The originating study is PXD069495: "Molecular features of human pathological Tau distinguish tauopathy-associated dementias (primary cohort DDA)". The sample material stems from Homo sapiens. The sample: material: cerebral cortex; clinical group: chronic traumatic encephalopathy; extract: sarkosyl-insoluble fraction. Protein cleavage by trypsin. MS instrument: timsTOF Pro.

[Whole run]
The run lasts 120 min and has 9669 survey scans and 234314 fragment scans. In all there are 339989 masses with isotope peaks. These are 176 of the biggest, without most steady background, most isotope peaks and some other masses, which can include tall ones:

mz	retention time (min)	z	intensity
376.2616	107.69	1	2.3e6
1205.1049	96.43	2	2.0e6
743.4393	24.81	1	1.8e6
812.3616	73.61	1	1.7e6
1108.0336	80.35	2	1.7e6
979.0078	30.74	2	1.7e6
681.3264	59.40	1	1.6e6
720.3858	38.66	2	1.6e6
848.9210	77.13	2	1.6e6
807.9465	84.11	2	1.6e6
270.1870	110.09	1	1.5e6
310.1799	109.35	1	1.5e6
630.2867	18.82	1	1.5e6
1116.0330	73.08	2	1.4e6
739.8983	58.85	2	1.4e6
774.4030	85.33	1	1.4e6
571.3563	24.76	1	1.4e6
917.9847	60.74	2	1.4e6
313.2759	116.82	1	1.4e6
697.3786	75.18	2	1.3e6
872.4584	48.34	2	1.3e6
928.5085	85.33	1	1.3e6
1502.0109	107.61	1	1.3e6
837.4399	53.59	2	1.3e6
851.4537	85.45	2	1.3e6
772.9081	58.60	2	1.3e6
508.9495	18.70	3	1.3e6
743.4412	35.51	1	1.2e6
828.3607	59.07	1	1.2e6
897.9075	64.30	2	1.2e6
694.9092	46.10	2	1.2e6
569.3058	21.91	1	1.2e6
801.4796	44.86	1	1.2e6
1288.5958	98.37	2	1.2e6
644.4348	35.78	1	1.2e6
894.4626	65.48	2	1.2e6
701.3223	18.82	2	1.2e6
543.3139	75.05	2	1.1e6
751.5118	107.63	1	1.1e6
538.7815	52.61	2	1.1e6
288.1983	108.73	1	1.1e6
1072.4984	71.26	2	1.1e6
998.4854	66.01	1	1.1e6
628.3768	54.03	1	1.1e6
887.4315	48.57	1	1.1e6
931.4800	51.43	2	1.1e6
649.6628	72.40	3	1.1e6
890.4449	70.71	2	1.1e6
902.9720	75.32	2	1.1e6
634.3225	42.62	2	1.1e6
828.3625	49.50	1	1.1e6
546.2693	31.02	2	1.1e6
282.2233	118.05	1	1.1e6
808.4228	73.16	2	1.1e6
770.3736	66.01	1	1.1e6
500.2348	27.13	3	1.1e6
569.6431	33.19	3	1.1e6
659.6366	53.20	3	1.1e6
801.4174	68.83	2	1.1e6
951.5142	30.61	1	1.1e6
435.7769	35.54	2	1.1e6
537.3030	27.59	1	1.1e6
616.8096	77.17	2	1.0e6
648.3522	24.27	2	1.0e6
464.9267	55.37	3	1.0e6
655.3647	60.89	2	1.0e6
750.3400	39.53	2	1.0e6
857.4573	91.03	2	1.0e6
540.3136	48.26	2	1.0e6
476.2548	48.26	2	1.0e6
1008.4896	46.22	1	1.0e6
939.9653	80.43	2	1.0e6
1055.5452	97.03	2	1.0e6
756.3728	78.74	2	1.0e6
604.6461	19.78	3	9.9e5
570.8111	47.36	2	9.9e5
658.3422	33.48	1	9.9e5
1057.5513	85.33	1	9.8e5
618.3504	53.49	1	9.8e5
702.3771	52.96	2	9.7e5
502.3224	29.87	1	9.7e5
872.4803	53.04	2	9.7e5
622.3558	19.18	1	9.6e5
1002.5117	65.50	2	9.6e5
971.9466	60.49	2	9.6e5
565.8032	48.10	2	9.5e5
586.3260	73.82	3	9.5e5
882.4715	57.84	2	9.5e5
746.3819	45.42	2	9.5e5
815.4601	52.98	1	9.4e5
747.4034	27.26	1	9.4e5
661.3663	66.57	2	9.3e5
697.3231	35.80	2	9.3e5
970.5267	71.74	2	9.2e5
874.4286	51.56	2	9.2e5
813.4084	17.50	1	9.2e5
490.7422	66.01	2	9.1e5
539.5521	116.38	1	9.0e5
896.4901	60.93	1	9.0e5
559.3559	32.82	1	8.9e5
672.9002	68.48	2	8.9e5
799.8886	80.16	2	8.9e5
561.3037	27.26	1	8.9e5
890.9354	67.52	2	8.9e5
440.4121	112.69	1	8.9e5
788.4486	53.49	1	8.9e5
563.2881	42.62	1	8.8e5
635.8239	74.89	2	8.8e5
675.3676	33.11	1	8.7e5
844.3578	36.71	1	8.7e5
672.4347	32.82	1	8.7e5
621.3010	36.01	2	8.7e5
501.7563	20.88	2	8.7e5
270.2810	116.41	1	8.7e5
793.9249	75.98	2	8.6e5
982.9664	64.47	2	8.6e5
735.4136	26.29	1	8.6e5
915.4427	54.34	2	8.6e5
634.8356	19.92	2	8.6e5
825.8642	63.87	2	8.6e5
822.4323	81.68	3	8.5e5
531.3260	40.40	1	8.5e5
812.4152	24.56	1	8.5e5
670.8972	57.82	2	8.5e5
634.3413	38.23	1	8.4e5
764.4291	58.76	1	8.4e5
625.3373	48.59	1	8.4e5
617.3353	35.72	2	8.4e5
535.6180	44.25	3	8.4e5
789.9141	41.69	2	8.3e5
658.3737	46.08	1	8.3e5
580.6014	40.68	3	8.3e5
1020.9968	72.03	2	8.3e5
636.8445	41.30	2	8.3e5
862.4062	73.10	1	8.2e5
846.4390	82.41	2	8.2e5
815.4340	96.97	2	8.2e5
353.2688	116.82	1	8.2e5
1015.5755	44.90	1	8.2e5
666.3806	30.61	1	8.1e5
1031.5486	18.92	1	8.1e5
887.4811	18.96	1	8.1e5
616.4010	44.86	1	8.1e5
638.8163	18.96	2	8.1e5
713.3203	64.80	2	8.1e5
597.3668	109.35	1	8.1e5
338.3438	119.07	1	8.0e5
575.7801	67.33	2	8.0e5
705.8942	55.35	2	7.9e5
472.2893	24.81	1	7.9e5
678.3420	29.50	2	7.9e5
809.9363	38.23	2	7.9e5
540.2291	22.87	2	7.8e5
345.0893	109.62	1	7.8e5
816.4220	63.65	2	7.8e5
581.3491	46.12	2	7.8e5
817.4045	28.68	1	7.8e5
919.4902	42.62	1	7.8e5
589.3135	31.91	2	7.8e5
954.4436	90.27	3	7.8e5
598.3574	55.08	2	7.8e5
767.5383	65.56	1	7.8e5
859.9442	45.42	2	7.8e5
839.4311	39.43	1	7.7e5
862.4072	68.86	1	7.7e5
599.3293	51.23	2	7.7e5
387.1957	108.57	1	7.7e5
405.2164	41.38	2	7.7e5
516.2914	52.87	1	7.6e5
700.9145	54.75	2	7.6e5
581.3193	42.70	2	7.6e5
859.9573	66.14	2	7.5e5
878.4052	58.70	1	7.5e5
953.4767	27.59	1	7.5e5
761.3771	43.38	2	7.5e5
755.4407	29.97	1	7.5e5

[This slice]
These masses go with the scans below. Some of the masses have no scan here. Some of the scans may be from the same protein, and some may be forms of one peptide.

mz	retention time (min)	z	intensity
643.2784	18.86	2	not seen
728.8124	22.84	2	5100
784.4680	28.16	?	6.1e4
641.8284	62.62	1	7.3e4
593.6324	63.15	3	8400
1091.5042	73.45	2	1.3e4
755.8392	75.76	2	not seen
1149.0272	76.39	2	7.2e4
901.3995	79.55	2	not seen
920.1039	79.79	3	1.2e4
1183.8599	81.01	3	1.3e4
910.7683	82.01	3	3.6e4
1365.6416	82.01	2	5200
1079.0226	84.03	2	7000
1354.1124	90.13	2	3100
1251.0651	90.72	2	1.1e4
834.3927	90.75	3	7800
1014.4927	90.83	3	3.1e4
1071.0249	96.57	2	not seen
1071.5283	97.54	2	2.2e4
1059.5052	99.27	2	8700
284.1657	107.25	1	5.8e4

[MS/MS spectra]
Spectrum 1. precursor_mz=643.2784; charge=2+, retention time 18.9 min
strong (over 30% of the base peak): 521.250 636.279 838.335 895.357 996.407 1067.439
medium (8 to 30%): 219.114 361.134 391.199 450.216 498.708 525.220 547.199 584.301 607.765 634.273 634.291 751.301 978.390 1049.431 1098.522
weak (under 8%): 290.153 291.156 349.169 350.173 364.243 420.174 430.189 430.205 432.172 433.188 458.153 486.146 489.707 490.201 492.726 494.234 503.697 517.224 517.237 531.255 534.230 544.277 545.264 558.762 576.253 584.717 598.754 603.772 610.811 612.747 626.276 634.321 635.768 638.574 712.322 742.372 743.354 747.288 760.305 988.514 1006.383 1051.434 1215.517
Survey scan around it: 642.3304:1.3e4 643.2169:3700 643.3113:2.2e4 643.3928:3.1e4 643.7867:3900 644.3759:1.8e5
Fragment matches: 349.17 y2 +C[Propionamide]R, 450.22 y3 +T, 521.25 y4 +A, 636.28 y5 +D, 751.30 y6 +D, 838.34 y7 +S, 895.36 y8 +G, 996.41 y9 +T, 498.71 y9++, 1067.44 y10 +A, 534.23 y10++, 607.77 y11++ +F, 219.11 b2 +AF, 290.15 b3 +A, 391.20 b4 +T, 433.19 y3-NH3, 978.39 y9-H2O, 489.71 y9-H2O++, 490.20 y9-NH3++, 1049.43 y10-H2O, 525.22 y10-H2O++, 598.75 y11-H2O++, 430.21 b5-H2O, 517.24 b6-H2O, 747.29 b8-H2O, 634.27 precursor-H2O++, 361.13 internal-TGSD
Best match: AFATGSDDATC[Propionamide]R 99%
Source protein: Guanine nucleotide-binding protein G(I)/G(S)/G(T) subunit beta-1 (GNB1, P62873) (or a close relative)

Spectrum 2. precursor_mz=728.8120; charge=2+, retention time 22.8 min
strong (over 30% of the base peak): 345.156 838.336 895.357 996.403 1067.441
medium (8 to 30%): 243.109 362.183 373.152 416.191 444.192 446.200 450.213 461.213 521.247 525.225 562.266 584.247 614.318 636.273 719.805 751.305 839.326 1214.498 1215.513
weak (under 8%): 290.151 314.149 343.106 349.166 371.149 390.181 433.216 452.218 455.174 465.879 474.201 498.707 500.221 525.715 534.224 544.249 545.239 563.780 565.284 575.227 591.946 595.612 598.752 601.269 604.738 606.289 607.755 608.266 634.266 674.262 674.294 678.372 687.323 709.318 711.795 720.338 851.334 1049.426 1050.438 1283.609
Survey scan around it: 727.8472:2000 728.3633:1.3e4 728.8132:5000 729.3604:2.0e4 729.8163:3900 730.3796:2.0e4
Against scan 1, the neutral mass is about 171.07 Da heavier. The peaks in common include that scan's y6, y7, y8, y9, y9++, y10, y10++ and y11++. Moved by the same mass: scan 1's b2 to 390.18 (b4 here), b3 to 461.21 (b5 here), b4 to 562.27 (b6 here).
Fragment matches: 349.17 y2 +C[Propionamide]R, 450.21 y3 +T, 521.25 y4 +A, 636.27 y5 +D, 751.31 y6 +D, 838.34 y7 +S, 895.36 y8 +G, 996.40 y9 +T, 498.71 y9++, 1067.44 y10 +A, 534.22 y10++, 1214.50 y11 +F, 607.76 y11++, 243.11 b3 +GNA, 390.18 b4 +F, 461.21 b5 +A, 562.27 b6 +T, 1049.43 y10-H2O, 525.23 y10-H2O++, 525.72 y10-NH3++, 598.75 y11-H2O++, 634.27 y12-H2O++, 373.15 b4-NH3, 444.19 b5-NH3, 544.25 b6-H2O, 545.24 b6-NH3, 601.27 b7-H2O, 362.18 a4, 433.22 a5, 719.81 precursor-H2O++, 290.15 internal-AFA, 1050.44 y10-H2O M+1
Best match: GNAFATGSDDATC[Propionamide]R 99%
Source protein: Guanine nucleotide-binding protein G(I)/G(S)/G(T) subunit beta-1 (GNB1, P62873)

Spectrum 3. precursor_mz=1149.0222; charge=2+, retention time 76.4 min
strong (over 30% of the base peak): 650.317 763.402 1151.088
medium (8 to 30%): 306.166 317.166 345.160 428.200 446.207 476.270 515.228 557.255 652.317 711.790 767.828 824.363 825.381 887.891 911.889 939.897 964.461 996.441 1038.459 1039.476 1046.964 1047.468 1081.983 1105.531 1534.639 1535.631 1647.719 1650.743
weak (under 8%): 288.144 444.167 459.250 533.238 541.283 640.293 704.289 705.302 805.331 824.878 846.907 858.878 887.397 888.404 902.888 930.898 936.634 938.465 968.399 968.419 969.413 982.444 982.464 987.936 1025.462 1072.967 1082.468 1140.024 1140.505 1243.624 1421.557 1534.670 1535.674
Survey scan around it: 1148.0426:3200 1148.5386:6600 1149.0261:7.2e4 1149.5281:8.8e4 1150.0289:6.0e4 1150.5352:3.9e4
Fragment matches: 306.17 y3 +TSV, 476.27 y5 +GI, 650.32 y6 +C[Propionamide], 763.40 y7 +I, 444.17 b4, 557.26 b5 +L, 704.29 b6 +M[Oxidation], 805.33 b7 +T, 968.40 b8 +Y, 1421.56 b12, 1534.64 b13 +I, 767.83 b13++, 1647.72 b14 +I, 824.36 b14++, 939.90 b16++ +C[Propionamide]G, 996.44 b17++ +I, 1046.96 b18++ +T, 1047.47 y18-NH3++, 640.29 b6-CH4SO, 902.89 b15-NH3++, 930.90 b16-H2O++, 987.94 b17-NH3++, 1038.46 b18-NH3++, 1081.98 b19-NH3++, 1140.02 precursor-H2O++, 1140.51 precursor-NH3++, 345.16 internal-IC[Propionamide]G, 446.21 internal-C[Propionamide]GIT, 1535.63 b13 M+1
Best match: ADQELM[Oxidation]TYSHDNIIC[Propionamide]GITSV 99%
Source protein: Guanine nucleotide-binding protein G(I)/G(S)/G(T) subunit beta-1 (GNB1, P62873)

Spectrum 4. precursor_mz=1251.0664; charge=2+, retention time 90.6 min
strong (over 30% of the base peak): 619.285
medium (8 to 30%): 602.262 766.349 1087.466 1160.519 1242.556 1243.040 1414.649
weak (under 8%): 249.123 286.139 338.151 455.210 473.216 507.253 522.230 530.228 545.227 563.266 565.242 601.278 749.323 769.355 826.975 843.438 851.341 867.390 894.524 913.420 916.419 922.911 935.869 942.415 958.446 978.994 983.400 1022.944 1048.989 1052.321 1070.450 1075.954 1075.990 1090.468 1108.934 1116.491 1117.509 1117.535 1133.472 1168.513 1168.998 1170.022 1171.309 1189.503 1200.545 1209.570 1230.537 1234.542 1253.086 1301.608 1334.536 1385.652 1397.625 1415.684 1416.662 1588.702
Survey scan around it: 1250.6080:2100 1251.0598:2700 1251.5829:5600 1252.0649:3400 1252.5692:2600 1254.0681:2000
Fragment matches: 522.23 y5, 619.29 y6 +P, 766.35 y7 +F, 913.42 y8 +F, 1087.47 y9 +C[Propionamide], 1200.55 y10 +I, 1385.65 y12 +NA, 1116.49 b10, 1230.54 b11 +N, 1414.65 b13 +AI, 1588.70 b14 +C[Propionamide], 1075.99 b19++, 1168.51 b21++ +NA, 602.26 y6-NH3, 749.32 y7-NH3, 1070.45 y9-NH3, 1397.63 b13-NH3, 1242.56 precursor-NH3++, 249.12 internal-TF, 473.22 internal-NAIC[Propionamide]
Best match: QTFTGHESDINAIC[Propionamide]FFPNGNAF 90%
Source protein: Guanine nucleotide-binding protein G(I)/G(S)/G(T) subunit beta-1 (GNB1, P62873)

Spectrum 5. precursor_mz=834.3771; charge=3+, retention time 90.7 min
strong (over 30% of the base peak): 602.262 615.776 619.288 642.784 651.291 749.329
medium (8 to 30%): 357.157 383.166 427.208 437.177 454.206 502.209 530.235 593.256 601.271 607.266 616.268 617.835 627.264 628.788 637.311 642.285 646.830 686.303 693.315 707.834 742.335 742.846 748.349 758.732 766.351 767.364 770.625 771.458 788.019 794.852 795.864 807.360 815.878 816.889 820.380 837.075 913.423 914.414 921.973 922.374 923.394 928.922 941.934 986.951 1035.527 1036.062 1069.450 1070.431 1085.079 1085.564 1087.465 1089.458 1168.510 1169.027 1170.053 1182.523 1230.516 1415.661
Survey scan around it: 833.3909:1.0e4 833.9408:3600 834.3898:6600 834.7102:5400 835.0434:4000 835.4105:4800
The same neutral mass as scan 4, at another charge and at about the same time. Recurring here: that scan's b11, b21++, y6, y7, y8 and y9.
Fragment matches: 619.29 y6, 766.35 y7 +F, 913.42 y8 +F, 1087.47 y9 +C[Propionamide], 502.21 b9++, 1230.52 b11 +IN, 615.78 b11++, 651.29 b12++ +A, 707.83 b13++ +I, 794.85 b14++ +C[Propionamide], 941.93 b16++ +FF, 1168.51 b21++, 602.26 y6-NH3, 749.33 y7-NH3, 1070.43 y9-NH3, 607.27 b11-NH3++, 642.29 b12-H2O++, 642.78 b12-NH3++, 383.17 internal-PNGN, 454.21 internal-PNGNA
Best match: QTFTGHESDINAIC[Propionamide]FFPNGNAF 90%
Source protein: Guanine nucleotide-binding protein G(I)/G(S)/G(T) subunit beta-1 (GNB1, P62873)

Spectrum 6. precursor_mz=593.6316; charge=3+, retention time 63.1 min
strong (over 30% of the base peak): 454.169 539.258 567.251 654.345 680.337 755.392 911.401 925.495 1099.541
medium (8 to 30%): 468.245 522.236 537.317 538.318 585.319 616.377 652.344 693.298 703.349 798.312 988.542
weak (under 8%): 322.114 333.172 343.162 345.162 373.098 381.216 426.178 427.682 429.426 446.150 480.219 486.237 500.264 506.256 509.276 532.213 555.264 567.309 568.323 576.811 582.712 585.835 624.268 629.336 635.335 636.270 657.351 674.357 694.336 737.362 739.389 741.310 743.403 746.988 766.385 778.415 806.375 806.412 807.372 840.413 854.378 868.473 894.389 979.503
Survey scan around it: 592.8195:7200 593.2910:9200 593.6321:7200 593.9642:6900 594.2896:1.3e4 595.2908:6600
Fragment matches: 381.22 y3 +FSK, 468.25 y4 +S, 567.31 y5 +V, 654.35 y6 +S, 755.39 y7 +T, 868.47 y8 +I, 925.50 y9 +G, 1099.54 y10 +C[Propionamide], 454.17 b4, 567.25 b5 +I, 680.34 b6 +I, 854.38 b7 +C[Propionamide], 911.40 b8 +G, 322.11 b3-H2O, 539.26 a5, 652.34 a6, 343.16 internal-DNI, 480.22 internal-HDNI
Best match: SHDNIIC[Propionamide]GITSVSFSK 99%
Source protein: Guanine nucleotide-binding protein G(I)/G(S)/G(T) subunit beta-1 (GNB1, P62873)

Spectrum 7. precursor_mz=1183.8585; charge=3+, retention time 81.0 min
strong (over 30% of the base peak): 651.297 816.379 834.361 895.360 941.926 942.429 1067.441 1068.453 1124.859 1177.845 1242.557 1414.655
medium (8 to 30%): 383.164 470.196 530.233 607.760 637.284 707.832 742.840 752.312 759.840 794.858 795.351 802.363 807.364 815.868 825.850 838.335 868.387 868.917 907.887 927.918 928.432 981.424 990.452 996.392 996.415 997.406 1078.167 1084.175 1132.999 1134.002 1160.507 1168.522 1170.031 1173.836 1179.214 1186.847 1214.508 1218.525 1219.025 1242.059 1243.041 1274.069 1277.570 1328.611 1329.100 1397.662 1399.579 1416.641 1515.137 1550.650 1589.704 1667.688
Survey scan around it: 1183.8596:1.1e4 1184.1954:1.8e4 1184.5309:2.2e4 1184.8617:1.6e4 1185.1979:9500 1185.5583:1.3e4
Against scan 4, this peptide measures about 1048.44 Da heavier. Recurring here: that scan's b13 and b21++. Shifted by that mass: that scan's y6 to 1667.69 (y16 here).
Fragment matches: 838.34 y7, 895.36 y8 +G, 996.42 y9 +T, 1067.44 y10 +A, 1214.51 y11 +F, 607.76 y11++, 1399.58 y13 +NA, 1667.69 y16 +PNG, 834.36 y16++, 907.89 y17++ +F, 981.42 y18++ +F, 1068.45 y19++ +C[Propionamide], 1160.51 y21++ +AI, 1274.07 y23++ +IN, 651.30 b12++, 1414.66 b13 +I, 707.83 b13++, 794.86 b14++ +C[Propionamide], 868.39 b15++ +F, 941.93 b16++ +F, 990.45 b17++ +P, 1133.00 b20++ +NGN, 1168.52 b21++ +A, 1242.06 b22++ +F, 1277.57 b23++ +A, 1515.14 b28++, 1550.65 b29++ +A, 825.85 y16-NH3++, 1177.85 precursor-H2O+++, 383.16 internal-PNGN, 942.43 b16++ M+1, 1242.56 b22++ M+1
Best match: QTFTGHESDINAIC[Propionamide]FFPNGNAFATGSDDATC[Propionamide]R 99%
Source protein: Guanine nucleotide-binding protein G(I)/G(S)/G(T) subunit beta-1 (GNB1, P62873)

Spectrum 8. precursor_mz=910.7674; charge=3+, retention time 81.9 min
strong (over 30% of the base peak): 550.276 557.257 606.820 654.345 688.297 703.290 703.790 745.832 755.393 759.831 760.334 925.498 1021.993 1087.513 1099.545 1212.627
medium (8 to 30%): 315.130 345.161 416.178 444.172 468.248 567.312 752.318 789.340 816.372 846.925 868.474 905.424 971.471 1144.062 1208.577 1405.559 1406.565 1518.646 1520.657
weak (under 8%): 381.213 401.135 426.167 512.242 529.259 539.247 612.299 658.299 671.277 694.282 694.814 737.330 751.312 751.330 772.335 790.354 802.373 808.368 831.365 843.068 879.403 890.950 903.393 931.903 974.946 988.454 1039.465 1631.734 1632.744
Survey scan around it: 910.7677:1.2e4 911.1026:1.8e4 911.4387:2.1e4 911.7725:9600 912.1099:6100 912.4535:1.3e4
Compared with scan 6, the neutral mass is about 951.41 Da heavier. Recurring here: scan 6's y3, y4, y5, y6, y7, y8, y9 and y10. Shifted by that mass: scan 6's b4 to 1405.56 (b12 here), b5 to 1518.65 (b13 here), b6 to 1631.73 (b14 here).
Fragment matches: 381.21 y3 +FSK, 468.25 y4 +S, 567.31 y5 +V, 654.35 y6 +S, 755.39 y7 +T, 868.47 y8 +I, 925.50 y9 +G, 1099.55 y10 +C[Propionamide], 550.28 y10++, 1212.63 y11 +I, 606.82 y11++, 971.47 y17++, 1021.99 y18++ +T, 1087.51 y19++ +M, 1144.06 y20++ +L, 1208.58 y21++ +E, 315.13 b3 +ADQ, 444.17 b4 +E, 557.26 b5 +L, 688.30 b6 +M, 789.34 b7 +T, 1405.56 b12, 703.29 b12++, 1518.65 b13 +I, 759.83 b13++, 1631.73 b14 +I, 816.37 b14++, 903.39 b15++ +C[Propionamide], 931.90 b16++ +G, 988.45 b17++ +I, 426.17 b4-H2O, 539.25 b5-H2O, 671.28 b6-NH3, 694.28 b12-H2O++, 751.31 b13-NH3++, 416.18 a4, 529.26 a5, 345.16 internal-IC[Propionamide]G, 703.79 b12++ M+1, 760.33 b13++ M+1, 1406.57 b12 M+1, 1632.74 b14 M+1
Best match: ADQELMTYSHDNIIC[Propionamide]GITSVSFSK 99%
Source protein: Guanine nucleotide-binding protein G(I)/G(S)/G(T) subunit beta-1 (GNB1, P62873)

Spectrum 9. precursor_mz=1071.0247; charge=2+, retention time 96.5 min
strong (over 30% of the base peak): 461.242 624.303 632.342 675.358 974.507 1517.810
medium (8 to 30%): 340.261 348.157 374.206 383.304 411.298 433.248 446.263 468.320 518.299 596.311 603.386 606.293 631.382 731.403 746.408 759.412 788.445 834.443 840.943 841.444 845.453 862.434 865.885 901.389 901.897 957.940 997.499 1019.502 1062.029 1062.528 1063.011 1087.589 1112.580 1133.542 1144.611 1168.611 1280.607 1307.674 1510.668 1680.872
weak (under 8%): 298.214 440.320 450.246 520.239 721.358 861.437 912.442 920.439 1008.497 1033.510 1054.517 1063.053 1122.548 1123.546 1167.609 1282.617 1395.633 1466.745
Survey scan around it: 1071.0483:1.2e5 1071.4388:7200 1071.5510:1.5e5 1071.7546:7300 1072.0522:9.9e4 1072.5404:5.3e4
Fragment matches: 446.26 y4, 632.34 y5 +W, 731.40 y6 +V, 845.45 y7 +N, 1019.50 y8 +C[Propionamide], 1133.54 y9 +N, 1280.61 y10 +F, 1395.63 y11 +D, 1510.67 y12 +D, 865.89 y14++ +GY, 901.39 y15++ +A, 957.94 y16++ +L, 340.26 b3 +LLL, 411.30 b4 +A, 468.32 b5 +G, 631.38 b6 +Y, 746.41 b7 +D, 861.44 b8 +D, 1008.50 b9 +F, 1122.55 b10 +N, 383.30 a4, 603.39 a6, 1062.03 precursor-H2O++, 298.21 internal-LLA, 862.43 b8 M+1, 901.90 y15++ M+1, 1062.53 precursor-H2O++ M+1, 1123.55 b10 M+1
Best match: LLLAGYDDFNC[Propionamide]NVWDALK 99%
Source protein: Guanine nucleotide-binding protein G(I)/G(S)/G(T) subunit beta-1 (GNB1, P62873)
Probable second peptide in the scan: SPYLYPLYGLGELPQGFAR, charge 2, m/z 1071.06; its peaks: 348.16 b3, 450.25 y4, 461.24 b4, 624.30 b5, 675.36 y6, 721.36 b6, 788.45 y7, 834.44 b7, 974.51 y9, 997.50 b8, 1087.59 y10, 1144.61 y11, 1167.61 b10, 1307.67 y12, 1517.81 y14, 1680.87 y15

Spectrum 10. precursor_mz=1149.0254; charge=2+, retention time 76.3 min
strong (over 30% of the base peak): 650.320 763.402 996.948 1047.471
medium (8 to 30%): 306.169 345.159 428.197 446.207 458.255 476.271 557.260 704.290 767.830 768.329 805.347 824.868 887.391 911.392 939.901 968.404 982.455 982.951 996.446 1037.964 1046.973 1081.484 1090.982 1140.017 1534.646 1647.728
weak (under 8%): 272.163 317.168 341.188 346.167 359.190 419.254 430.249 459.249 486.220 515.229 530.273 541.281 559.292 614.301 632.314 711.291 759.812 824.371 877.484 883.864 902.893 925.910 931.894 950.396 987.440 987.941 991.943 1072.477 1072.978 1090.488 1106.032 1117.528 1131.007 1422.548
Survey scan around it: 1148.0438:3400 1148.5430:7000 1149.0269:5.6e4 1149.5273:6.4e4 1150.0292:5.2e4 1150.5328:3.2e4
Same precursor as scan 3 and at about the same time. Shared peaks include that scan's b14++, b16++, b17++, b18++, y3, y5, y6 and y7.
Fragment matches: 306.17 y3 +TSV, 419.25 y4 +I, 476.27 y5 +G, 650.32 y6 +C[Propionamide], 763.40 y7 +I, 557.26 b5, 704.29 b6 +M[Oxidation], 805.35 b7 +T, 968.40 b8 +Y, 711.29 b12++, 1534.65 b13 +I, 767.83 b13++, 1647.73 b14 +I, 824.37 b14++, 911.39 b15++ +C[Propionamide], 939.90 b16++ +G, 996.45 b17++ +I, 1046.97 b18++ +T, 1090.49 b19++ +S, 458.26 y5-H2O, 632.31 y6-H2O, 982.95 y17-H2O++, 1047.47 y18-NH3++, 950.40 b8-H2O, 902.89 b15-NH3++, 987.44 b17-H2O++, 987.94 b17-NH3++, 1037.96 b18-H2O++, 1081.48 b19-H2O++, 1140.02 precursor-H2O++, 272.16 internal-GIT, 345.16 internal-IC[Propionamide]G, 446.21 internal-C[Propionamide]GIT, 486.22 internal-DQEL, 768.33 b13++ M+1, 824.87 b14++ M+1, 996.95 b17++ M+1, 1090.98 b19++ M+1
Best match: ADQELM[Oxidation]TYSHDNIIC[Propionamide]GITSV 99%
Source protein: Guanine nucleotide-binding protein G(I)/G(S)/G(T) subunit beta-1 (GNB1, P62873)

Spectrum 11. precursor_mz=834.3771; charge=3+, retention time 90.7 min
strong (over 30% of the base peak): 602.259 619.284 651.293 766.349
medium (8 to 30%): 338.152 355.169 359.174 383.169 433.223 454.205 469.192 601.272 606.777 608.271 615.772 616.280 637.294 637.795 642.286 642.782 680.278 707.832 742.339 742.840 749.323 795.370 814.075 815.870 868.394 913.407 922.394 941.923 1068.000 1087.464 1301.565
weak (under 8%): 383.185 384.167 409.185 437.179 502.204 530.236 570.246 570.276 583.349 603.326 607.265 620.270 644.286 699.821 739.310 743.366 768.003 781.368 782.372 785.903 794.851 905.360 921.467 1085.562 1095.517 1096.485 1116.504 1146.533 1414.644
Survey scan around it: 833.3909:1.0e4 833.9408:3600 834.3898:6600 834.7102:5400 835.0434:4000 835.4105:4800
Same precursor as scan 5 and at about the same time. Shared peaks include scan 5's b12++, b13++, b14++, b16++, y6, y7, y8 and y9.
Fragment matches: 619.28 y6, 766.35 y7 +F, 913.41 y8 +F, 1087.46 y9 +C[Propionamide], 502.20 b9++, 1116.50 b10 +I, 615.77 b11++ +N, 1301.57 b12 +A, 651.29 b12++, 1414.64 b13 +I, 707.83 b13++, 794.85 b14++ +C[Propionamide], 868.39 b15++ +F, 941.92 b16++ +F, 602.26 y6-NH3, 749.32 y7-NH3, 359.17 b3-H2O, 606.78 b11-H2O++, 607.27 b11-NH3++, 642.29 b12-H2O++, 642.78 b12-NH3++, 383.17 internal-PNGN, 454.21 internal-PNGNA, 469.19 internal-C[Propionamide]FF
Best match: QTFTGHESDINAIC[Propionamide]FFPNGNAF 90%
Source protein: Guanine nucleotide-binding protein G(I)/G(S)/G(T) subunit beta-1 (GNB1, P62873)

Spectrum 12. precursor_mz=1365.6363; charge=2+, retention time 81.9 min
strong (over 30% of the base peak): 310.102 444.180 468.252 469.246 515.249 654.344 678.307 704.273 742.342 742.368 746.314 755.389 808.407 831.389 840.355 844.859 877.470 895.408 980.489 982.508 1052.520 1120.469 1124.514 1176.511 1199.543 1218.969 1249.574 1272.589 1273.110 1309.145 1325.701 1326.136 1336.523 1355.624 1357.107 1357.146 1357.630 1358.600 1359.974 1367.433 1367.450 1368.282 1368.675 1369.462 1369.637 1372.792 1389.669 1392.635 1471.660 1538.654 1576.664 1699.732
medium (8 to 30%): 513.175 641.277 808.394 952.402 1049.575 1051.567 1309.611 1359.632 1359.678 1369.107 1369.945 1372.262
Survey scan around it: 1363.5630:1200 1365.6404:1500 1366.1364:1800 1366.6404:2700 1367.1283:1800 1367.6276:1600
The same neutral mass as scan 8, at another charge and at about the same time. Shared peaks include scan 8's b4, y4, y6 and y7.
Fragment matches: 468.25 y4, 654.34 y6 +SV, 755.39 y7 +T, 1325.70 y12, 1272.59 y22++, 444.18 b4, 952.40 b8, 1176.51 b10 +SH, 1357.15 precursor-NH3++
Best match: ADQELMTYSHDNIIC[Propionamide]GITSVSFSK 90%
Source protein: Guanine nucleotide-binding protein G(I)/G(S)/G(T) subunit beta-1 (GNB1, P62873)

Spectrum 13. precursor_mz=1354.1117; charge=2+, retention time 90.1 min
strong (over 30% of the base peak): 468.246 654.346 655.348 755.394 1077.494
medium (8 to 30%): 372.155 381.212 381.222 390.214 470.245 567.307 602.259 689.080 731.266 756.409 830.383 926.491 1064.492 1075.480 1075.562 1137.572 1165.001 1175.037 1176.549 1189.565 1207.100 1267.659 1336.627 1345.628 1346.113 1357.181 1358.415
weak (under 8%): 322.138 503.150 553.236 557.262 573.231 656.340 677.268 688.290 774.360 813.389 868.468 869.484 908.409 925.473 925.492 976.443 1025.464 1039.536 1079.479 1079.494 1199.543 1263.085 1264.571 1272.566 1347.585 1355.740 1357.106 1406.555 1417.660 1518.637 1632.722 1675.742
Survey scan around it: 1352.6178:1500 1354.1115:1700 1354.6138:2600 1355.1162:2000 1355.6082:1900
Fragment matches: 381.21 y3 +FSK, 468.25 y4 +S, 567.31 y5 +V, 654.35 y6 +S, 755.39 y7 +T, 868.47 y8 +I, 925.49 y9 +G, 1189.57 y11 +IC[Trioxidation], 557.26 b5, 688.29 b6 +M, 1518.64 b13, 1272.57 b23-NH3++, 322.14 internal-SFS
Best match: ADQELMTYSHDNIIC[Trioxidation]GITSVSFSK 40%
Source protein: Guanine nucleotide-binding protein G(I)/G(S)/G(T) subunit beta-1 (GNB1, P62873), if the peptide is right

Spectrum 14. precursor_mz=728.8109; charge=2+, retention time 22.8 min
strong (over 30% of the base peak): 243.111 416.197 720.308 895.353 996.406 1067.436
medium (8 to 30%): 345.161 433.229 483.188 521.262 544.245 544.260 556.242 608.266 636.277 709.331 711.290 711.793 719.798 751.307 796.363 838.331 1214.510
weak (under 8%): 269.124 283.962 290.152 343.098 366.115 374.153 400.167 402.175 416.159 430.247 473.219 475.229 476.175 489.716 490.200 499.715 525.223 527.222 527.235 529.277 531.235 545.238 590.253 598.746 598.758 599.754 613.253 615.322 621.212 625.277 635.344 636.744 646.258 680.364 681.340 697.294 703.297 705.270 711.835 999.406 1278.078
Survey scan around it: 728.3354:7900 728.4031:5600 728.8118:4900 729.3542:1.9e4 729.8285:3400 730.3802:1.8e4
The same precursor as scan 2 and at about the same time. Recurring here: scan 2's b3, y5, y6, y7, y8, y9, y10 and y11.
Fragment matches: 636.28 y5, 751.31 y6 +D, 838.33 y7 +S, 895.35 y8 +G, 996.41 y9 +T, 1067.44 y10 +A, 1214.51 y11 +F, 243.11 b3 +GNA, 490.20 y9-NH3++, 525.22 y10-H2O++, 598.76 y11-H2O++, 544.25 b6-H2O, 545.24 b6-NH3, 719.80 precursor-H2O++, 720.31 precursor-NH3++, 290.15 internal-AFA
Best match: GNAFATGSDDATC[Propionamide]R 99%
Source protein: Guanine nucleotide-binding protein G(I)/G(S)/G(T) subunit beta-1 (GNB1, P62873)

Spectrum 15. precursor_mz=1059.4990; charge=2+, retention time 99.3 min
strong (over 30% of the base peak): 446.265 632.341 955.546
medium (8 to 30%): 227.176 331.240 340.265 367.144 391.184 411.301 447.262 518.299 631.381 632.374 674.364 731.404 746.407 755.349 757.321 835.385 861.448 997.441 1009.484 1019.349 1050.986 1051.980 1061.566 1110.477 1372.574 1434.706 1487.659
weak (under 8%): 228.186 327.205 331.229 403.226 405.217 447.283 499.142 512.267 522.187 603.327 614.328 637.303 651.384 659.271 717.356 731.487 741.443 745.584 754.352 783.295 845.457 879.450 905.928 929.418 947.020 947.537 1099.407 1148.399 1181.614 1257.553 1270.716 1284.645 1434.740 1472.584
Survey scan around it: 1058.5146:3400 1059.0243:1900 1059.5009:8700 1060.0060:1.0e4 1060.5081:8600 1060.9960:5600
Relative to scan 9, this peptide measures about 23.05 Da lighter. Shared peaks include that scan's b4, b6, b7, b8, y4, y5, y6 and y7. Moved by the same mass: that scan's y9 to 1110.48, y10 to 1257.55, y11 to 1372.57.
Fragment matches: 331.23 y3 +ALK, 446.27 y4 +D, 632.34 y5 +W, 731.40 y6 +V, 845.46 y7 +N, 1110.48 y9 +NC[Trioxidation], 1257.55 y10 +F, 1372.57 y11 +D, 227.18 b2 +LL, 340.27 b3 +L, 411.30 b4 +A, 631.38 b6 +GY, 746.41 b7 +D, 861.45 b8 +D, 614.33 y5-H2O, 1050.99 precursor-NH3++, 405.22 internal-LAGY
Best match: LLLAGYDDFNC[Trioxidation]NVWDALK 85%
Source protein: Guanine nucleotide-binding protein G(I)/G(S)/G(T) subunit beta-1 (GNB1, P62873)

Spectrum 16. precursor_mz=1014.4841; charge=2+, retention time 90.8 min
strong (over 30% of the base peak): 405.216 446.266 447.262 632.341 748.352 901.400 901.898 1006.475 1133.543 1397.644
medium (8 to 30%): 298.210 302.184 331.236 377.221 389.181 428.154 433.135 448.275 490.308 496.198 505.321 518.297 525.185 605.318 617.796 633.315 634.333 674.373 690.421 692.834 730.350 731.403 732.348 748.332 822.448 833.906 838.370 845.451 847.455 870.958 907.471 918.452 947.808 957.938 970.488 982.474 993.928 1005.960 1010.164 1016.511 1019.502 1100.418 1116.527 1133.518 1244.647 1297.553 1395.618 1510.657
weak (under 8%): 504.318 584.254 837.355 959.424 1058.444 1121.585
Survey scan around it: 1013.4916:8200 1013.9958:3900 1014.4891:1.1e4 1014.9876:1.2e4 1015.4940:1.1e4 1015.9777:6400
Relative to scan 9, this peptide measures about 113.08 Da lighter. Recurring here: scan 9's y6, y7, y8, y9, y11, y12, y15++ and y16++. Moved by the same mass: scan 9's b4 to 298.21 (b3 here), b6 to 518.30 (b5 here), b7 to 633.32 (b6 here), b8 to 748.35 (b7 here).
Fragment matches: 331.24 y3 +ALK, 446.27 y4 +D, 632.34 y5 +W, 731.40 y6 +V, 845.45 y7 +N, 1019.50 y8 +C[Propionamide], 1133.54 y9 +N, 1395.62 y11 +DF, 1510.66 y12 +D, 837.36 y13++ +Y, 901.40 y15++ +AG, 957.94 y16++ +L, 298.21 b3 +LLA, 518.30 b5 +GY, 633.32 b6 +D, 748.35 b7 +D, 1297.55 b11, 1116.53 y9-NH3, 730.35 b7-H2O, 1005.96 precursor-NH3++, 405.22 internal-LAGY, 901.90 y15++ M+1
Best match: LLAGYDDFNC[Propionamide]NVWDALK 99%
Source protein: Guanine nucleotide-binding protein G(I)/G(S)/G(T) subunit beta-1 (GNB1, P62873)

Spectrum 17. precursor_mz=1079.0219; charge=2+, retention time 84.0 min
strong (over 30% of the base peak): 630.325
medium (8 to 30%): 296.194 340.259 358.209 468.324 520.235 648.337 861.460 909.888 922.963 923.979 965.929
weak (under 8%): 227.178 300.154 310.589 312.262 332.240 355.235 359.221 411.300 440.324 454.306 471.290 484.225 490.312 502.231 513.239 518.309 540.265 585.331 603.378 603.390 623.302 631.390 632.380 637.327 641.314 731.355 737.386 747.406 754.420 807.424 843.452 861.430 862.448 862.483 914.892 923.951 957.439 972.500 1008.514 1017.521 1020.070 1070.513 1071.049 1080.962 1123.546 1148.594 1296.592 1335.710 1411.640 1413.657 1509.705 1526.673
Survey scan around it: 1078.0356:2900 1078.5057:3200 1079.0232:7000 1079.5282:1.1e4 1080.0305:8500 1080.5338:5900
Against scan 9, the neutral mass is about 15.99 Da heavier. Shared peaks include that scan's b3, b4, b5, b6, b8 and b9. Shifted by that mass: that scan's y5 to 648.34, y6 to 747.41, y7 to 861.46, y11 to 1411.64, y12 to 1526.67.
Fragment matches: 648.34 y5, 747.41 y6 +V, 861.46 y7 +N, 1411.64 y11, 1526.67 y12 +D, 965.93 y16++, 227.18 b2 +LL, 340.26 b3 +L, 411.30 b4 +A, 468.32 b5 +G, 631.39 b6 +Y, 861.43 b8 +DD, 1008.51 b9 +F, 1296.59 b11 +NC[Propionamide], 1509.71 b13 +NV, 630.33 y5-H2O, 843.45 y7-H2O, 957.44 y16-NH3++, 312.26 a3, 440.32 a5, 603.39 a6, 1070.51 precursor-NH3++, 355.24 internal-LLAG, 502.23 internal-W[Oxidation]DAL
Best match: LLLAGYDDFNC[Propionamide]NVW[Oxidation]DALK 65%
Source protein: Guanine nucleotide-binding protein G(I)/G(S)/G(T) subunit beta-1 (GNB1, P62873), if the peptide is right

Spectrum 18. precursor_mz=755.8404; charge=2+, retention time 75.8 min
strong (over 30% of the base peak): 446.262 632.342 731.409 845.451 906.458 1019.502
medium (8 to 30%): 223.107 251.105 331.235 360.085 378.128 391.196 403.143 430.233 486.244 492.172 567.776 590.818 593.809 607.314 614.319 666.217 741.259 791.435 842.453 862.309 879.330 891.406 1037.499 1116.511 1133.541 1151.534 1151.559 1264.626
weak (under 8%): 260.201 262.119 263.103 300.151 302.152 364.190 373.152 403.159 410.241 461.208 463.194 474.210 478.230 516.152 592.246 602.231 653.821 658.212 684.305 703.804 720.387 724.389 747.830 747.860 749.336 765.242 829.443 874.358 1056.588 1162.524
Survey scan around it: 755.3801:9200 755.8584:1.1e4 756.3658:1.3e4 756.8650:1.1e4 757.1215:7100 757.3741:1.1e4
Compared with scan 16, the neutral mass is about 517.29 Da lighter. Shared peaks include that scan's y3, y4, y5, y6, y7, y8 and y9.
Fragment matches: 260.20 y2 +LK, 331.24 y3 +A, 446.26 y4 +D, 632.34 y5 +W, 731.41 y6 +V, 845.45 y7 +N, 1019.50 y8 +C[Propionamide], 1133.54 y9 +N, 378.13 b3 +DDF, 492.17 b4 +N, 666.22 b5 +C[Propionamide], 879.33 b7 +NV, 1116.51 y9-NH3, 862.31 b7-NH3, 262.12 internal-FN, 263.10 internal-DF, 373.15 internal-WDA, 403.14 internal-NC[Propionamide]N
Best match: DDFNC[Propionamide]NVWDALK 99%
Source protein: Guanine nucleotide-binding protein G(I)/G(S)/G(T) subunit beta-1 (GNB1, P62873)

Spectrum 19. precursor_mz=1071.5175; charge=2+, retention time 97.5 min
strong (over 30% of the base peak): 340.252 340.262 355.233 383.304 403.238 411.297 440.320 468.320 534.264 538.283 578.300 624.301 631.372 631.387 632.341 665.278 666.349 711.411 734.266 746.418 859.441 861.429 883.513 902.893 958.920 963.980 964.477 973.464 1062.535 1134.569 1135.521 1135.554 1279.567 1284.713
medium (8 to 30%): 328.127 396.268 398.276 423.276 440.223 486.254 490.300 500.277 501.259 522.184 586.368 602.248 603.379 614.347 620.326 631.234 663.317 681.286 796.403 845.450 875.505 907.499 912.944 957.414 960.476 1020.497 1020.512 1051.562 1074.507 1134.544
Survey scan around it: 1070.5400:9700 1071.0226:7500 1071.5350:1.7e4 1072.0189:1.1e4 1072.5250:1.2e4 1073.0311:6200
Against scan 9, this peptide measures about 0.99 Da heavier. The peaks in common include that scan's b3, b4, b5, b6, b7, b8 and y5. Moved by the same mass: that scan's y8 to 1020.50, y9 to 1134.54.
Fragment matches: 632.34 y5, 1020.50 y8 +C[Propionamide]N[Deamidated]V, 1134.54 y9 +N, 340.26 b3 +LLL, 411.30 b4 +A, 468.32 b5 +G, 631.39 b6 +Y, 746.42 b7 +D, 861.43 b8 +D, 1279.57 b11-NH3, 383.30 a4, 1062.54 precursor-H2O++, 1135.55 y9 M+1
Best match: LLLAGYDDFNC[Propionamide]N[Deamidated]VWDALK 65% or LLLAGYDDFN[Deamidated]C[Propionamide]NVWDALK 25%
Localization is not certain.
Source protein: Guanine nucleotide-binding protein G(I)/G(S)/G(T) subunit beta-1 (GNB1, P62873)

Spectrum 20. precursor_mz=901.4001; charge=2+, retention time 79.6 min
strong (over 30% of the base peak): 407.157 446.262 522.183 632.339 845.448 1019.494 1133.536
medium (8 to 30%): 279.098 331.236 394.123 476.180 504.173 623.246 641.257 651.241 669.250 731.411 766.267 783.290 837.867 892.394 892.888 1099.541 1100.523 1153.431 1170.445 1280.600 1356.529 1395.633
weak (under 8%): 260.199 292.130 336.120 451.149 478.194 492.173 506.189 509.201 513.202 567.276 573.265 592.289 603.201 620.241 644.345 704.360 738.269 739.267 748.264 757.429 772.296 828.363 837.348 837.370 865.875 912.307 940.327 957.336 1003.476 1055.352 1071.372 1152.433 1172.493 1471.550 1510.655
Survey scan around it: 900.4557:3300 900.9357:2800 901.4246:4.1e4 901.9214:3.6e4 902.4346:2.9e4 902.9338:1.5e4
Compared with scan 16, this peptide measures about 226.17 Da lighter. Recurring here: scan 16's y5, y6, y7, y8, y9, y11, y12 and y13++. Moved by the same mass: scan 16's b5 to 292.13 (b3 here), b6 to 407.16 (b4 here), b7 to 522.18 (b5 here), b11 to 1071.37 (b9 here).
Fragment matches: 260.20 y2 +LK, 331.24 y3 +A, 446.26 y4 +D, 632.34 y5 +W, 731.41 y6 +V, 845.45 y7 +N, 1019.49 y8 +C[Propionamide], 1133.54 y9 +N, 567.28 y9++, 1280.60 y10 +F, 1395.63 y11 +D, 1510.66 y12 +D, 837.37 y13++ +Y, 865.88 y14++ +G, 292.13 b3 +AGY, 407.16 b4 +D, 522.18 b5 +D, 669.25 b6 +F, 783.29 b7 +N, 957.34 b8 +C[Propionamide], 1071.37 b9 +N, 1170.45 b10 +V, 1356.53 b11 +W, 1471.55 b12 +D, 828.36 y13-H2O++, 504.17 b5-H2O, 651.24 b6-H2O, 766.27 b7-NH3, 940.33 b8-NH3, 1152.43 b10-H2O, 1153.43 b10-NH3, 641.26 a6, 892.39 precursor-H2O++, 892.89 precursor-NH3++, 279.10 internal-YD, 336.12 internal-GYD, 394.12 internal-YDD, 451.15 internal-GYDD, 492.17 internal-DDFN, 837.87 y13++ M+1
Best match: AGYDDFNC[Propionamide]NVWDALK 99%
Source protein: Guanine nucleotide-binding protein G(I)/G(S)/G(T) subunit beta-1 (GNB1, P62873)

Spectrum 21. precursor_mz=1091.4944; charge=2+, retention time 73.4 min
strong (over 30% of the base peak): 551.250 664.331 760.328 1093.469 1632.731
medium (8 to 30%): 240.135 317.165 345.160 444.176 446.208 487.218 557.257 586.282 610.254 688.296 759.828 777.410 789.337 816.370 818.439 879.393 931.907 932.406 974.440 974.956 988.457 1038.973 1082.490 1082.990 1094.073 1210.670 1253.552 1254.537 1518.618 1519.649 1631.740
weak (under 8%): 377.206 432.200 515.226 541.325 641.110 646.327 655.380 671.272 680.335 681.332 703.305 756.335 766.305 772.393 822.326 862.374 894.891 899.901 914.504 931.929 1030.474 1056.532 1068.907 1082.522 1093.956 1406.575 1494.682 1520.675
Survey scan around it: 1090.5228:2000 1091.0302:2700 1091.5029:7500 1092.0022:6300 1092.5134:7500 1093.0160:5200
Relative to scan 8, the neutral mass is about 548.31 Da lighter. The peaks in common include that scan's b5, b6, b7, b13++, b14, b14++, b16++ and b17++. Shifted by that mass: scan 8's y10 to 551.25 (y5 here), y11 to 664.33 (y6 here).
Fragment matches: 377.21 y4, 551.25 y5 +C[Propionamide], 664.33 y6 +I, 777.41 y7 +I, 1494.68 y13, 444.18 b4, 557.26 b5 +L, 688.30 b6 +M, 789.34 b7 +T, 759.83 b13++, 1631.74 b14 +I, 816.37 b14++, 931.91 b16++ +C[Propionamide]G, 988.46 b17++ +I, 1038.97 b18++ +T, 646.33 y6-H2O, 671.27 b6-NH3, 894.89 b15-NH3++, 1030.47 b18-NH3++, 1082.49 precursor-H2O++, 1082.99 precursor-NH3++, 345.16 internal-IC[Propionamide]G, 446.21 internal-C[Propionamide]GIT, 760.33 b13++ M+1, 1632.73 b14 M+1
Best match: ADQELMTYSHDNIIC[Propionamide]GITS 99%
Source protein: Guanine nucleotide-binding protein G(I)/G(S)/G(T) subunit beta-1 (GNB1, P62873)

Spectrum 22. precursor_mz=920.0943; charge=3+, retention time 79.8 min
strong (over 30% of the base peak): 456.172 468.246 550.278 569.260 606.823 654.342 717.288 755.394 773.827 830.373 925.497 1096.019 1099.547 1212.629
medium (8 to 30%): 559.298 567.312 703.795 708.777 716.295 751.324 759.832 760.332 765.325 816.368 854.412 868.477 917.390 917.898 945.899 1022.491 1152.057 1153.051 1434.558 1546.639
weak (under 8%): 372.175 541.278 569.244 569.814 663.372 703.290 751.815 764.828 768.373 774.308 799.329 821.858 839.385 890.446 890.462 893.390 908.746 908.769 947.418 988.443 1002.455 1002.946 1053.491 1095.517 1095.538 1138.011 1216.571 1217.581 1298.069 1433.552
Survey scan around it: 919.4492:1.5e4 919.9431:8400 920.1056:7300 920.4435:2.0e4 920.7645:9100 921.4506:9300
Fragment matches: nothing assigned
Best match: no reliable match

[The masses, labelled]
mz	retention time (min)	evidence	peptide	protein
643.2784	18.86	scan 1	AFATGSDDATC[Propionamide]R	GNB1 (or a close relative)
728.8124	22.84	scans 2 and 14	GNAFATGSDDATC[Propionamide]R	GNB1
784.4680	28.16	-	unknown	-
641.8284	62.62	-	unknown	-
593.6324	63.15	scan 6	SHDNIIC[Propionamide]GITSVSFSK	GNB1
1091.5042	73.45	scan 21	ADQELMTYSHDNIIC[Propionamide]GITS	GNB1
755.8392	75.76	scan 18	DDFNC[Propionamide]NVWDALK	GNB1
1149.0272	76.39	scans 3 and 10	ADQELM[Oxidation]TYSHDNIIC[Propionamide]GITSV	GNB1
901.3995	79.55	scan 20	AGYDDFNC[Propionamide]NVWDALK	GNB1
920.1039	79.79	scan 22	unknown	-
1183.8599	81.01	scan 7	QTFTGHESDINAIC[Propionamide]FFPNGNAFATGSDDATC[Propionamide]R	GNB1
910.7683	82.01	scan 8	ADQELMTYSHDNIIC[Propionamide]GITSVSFSK	GNB1
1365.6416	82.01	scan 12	ADQELMTYSHDNIIC[Propionamide]GITSVSFSK	GNB1
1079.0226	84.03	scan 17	LLLAGYDDFNC[Propionamide]NVW[Oxidation]DALK (uncertain)	GNB1, if the peptide is right
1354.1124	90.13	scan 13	ADQELMTYSHDNIIC[Trioxidation]GITSVSFSK (only a guess)	GNB1, if the peptide is right
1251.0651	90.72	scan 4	QTFTGHESDINAIC[Propionamide]FFPNGNAF	GNB1
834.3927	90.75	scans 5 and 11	QTFTGHESDINAIC[Propionamide]FFPNGNAF	GNB1
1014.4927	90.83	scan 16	LLAGYDDFNC[Propionamide]NVWDALK	GNB1
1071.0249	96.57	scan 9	LLLAGYDDFNC[Propionamide]NVWDALK	GNB1
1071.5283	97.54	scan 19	LLLAGYDDFNC[Propionamide]N[Deamidated]VWDALK (site uncertain)	GNB1
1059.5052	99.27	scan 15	LLLAGYDDFNC[Trioxidation]NVWDALK	GNB1
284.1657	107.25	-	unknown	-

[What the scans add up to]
- Scans 1, 2, 3, 4, 5, 6, 7, 8, 9, 10, 11, 12, 14, 15, 16, 18, 19, 20 and 21: 12 peptides of Guanine nucleotide-binding protein G(I)/G(S)/G(T) subunit beta-1 (GNB1, P62873). These scans cover residues 220-251, 257-280 and 284-301 of its 340 residues. 1 of the peptides could also come from a close relative. Scans 13 and 17 may belong here too.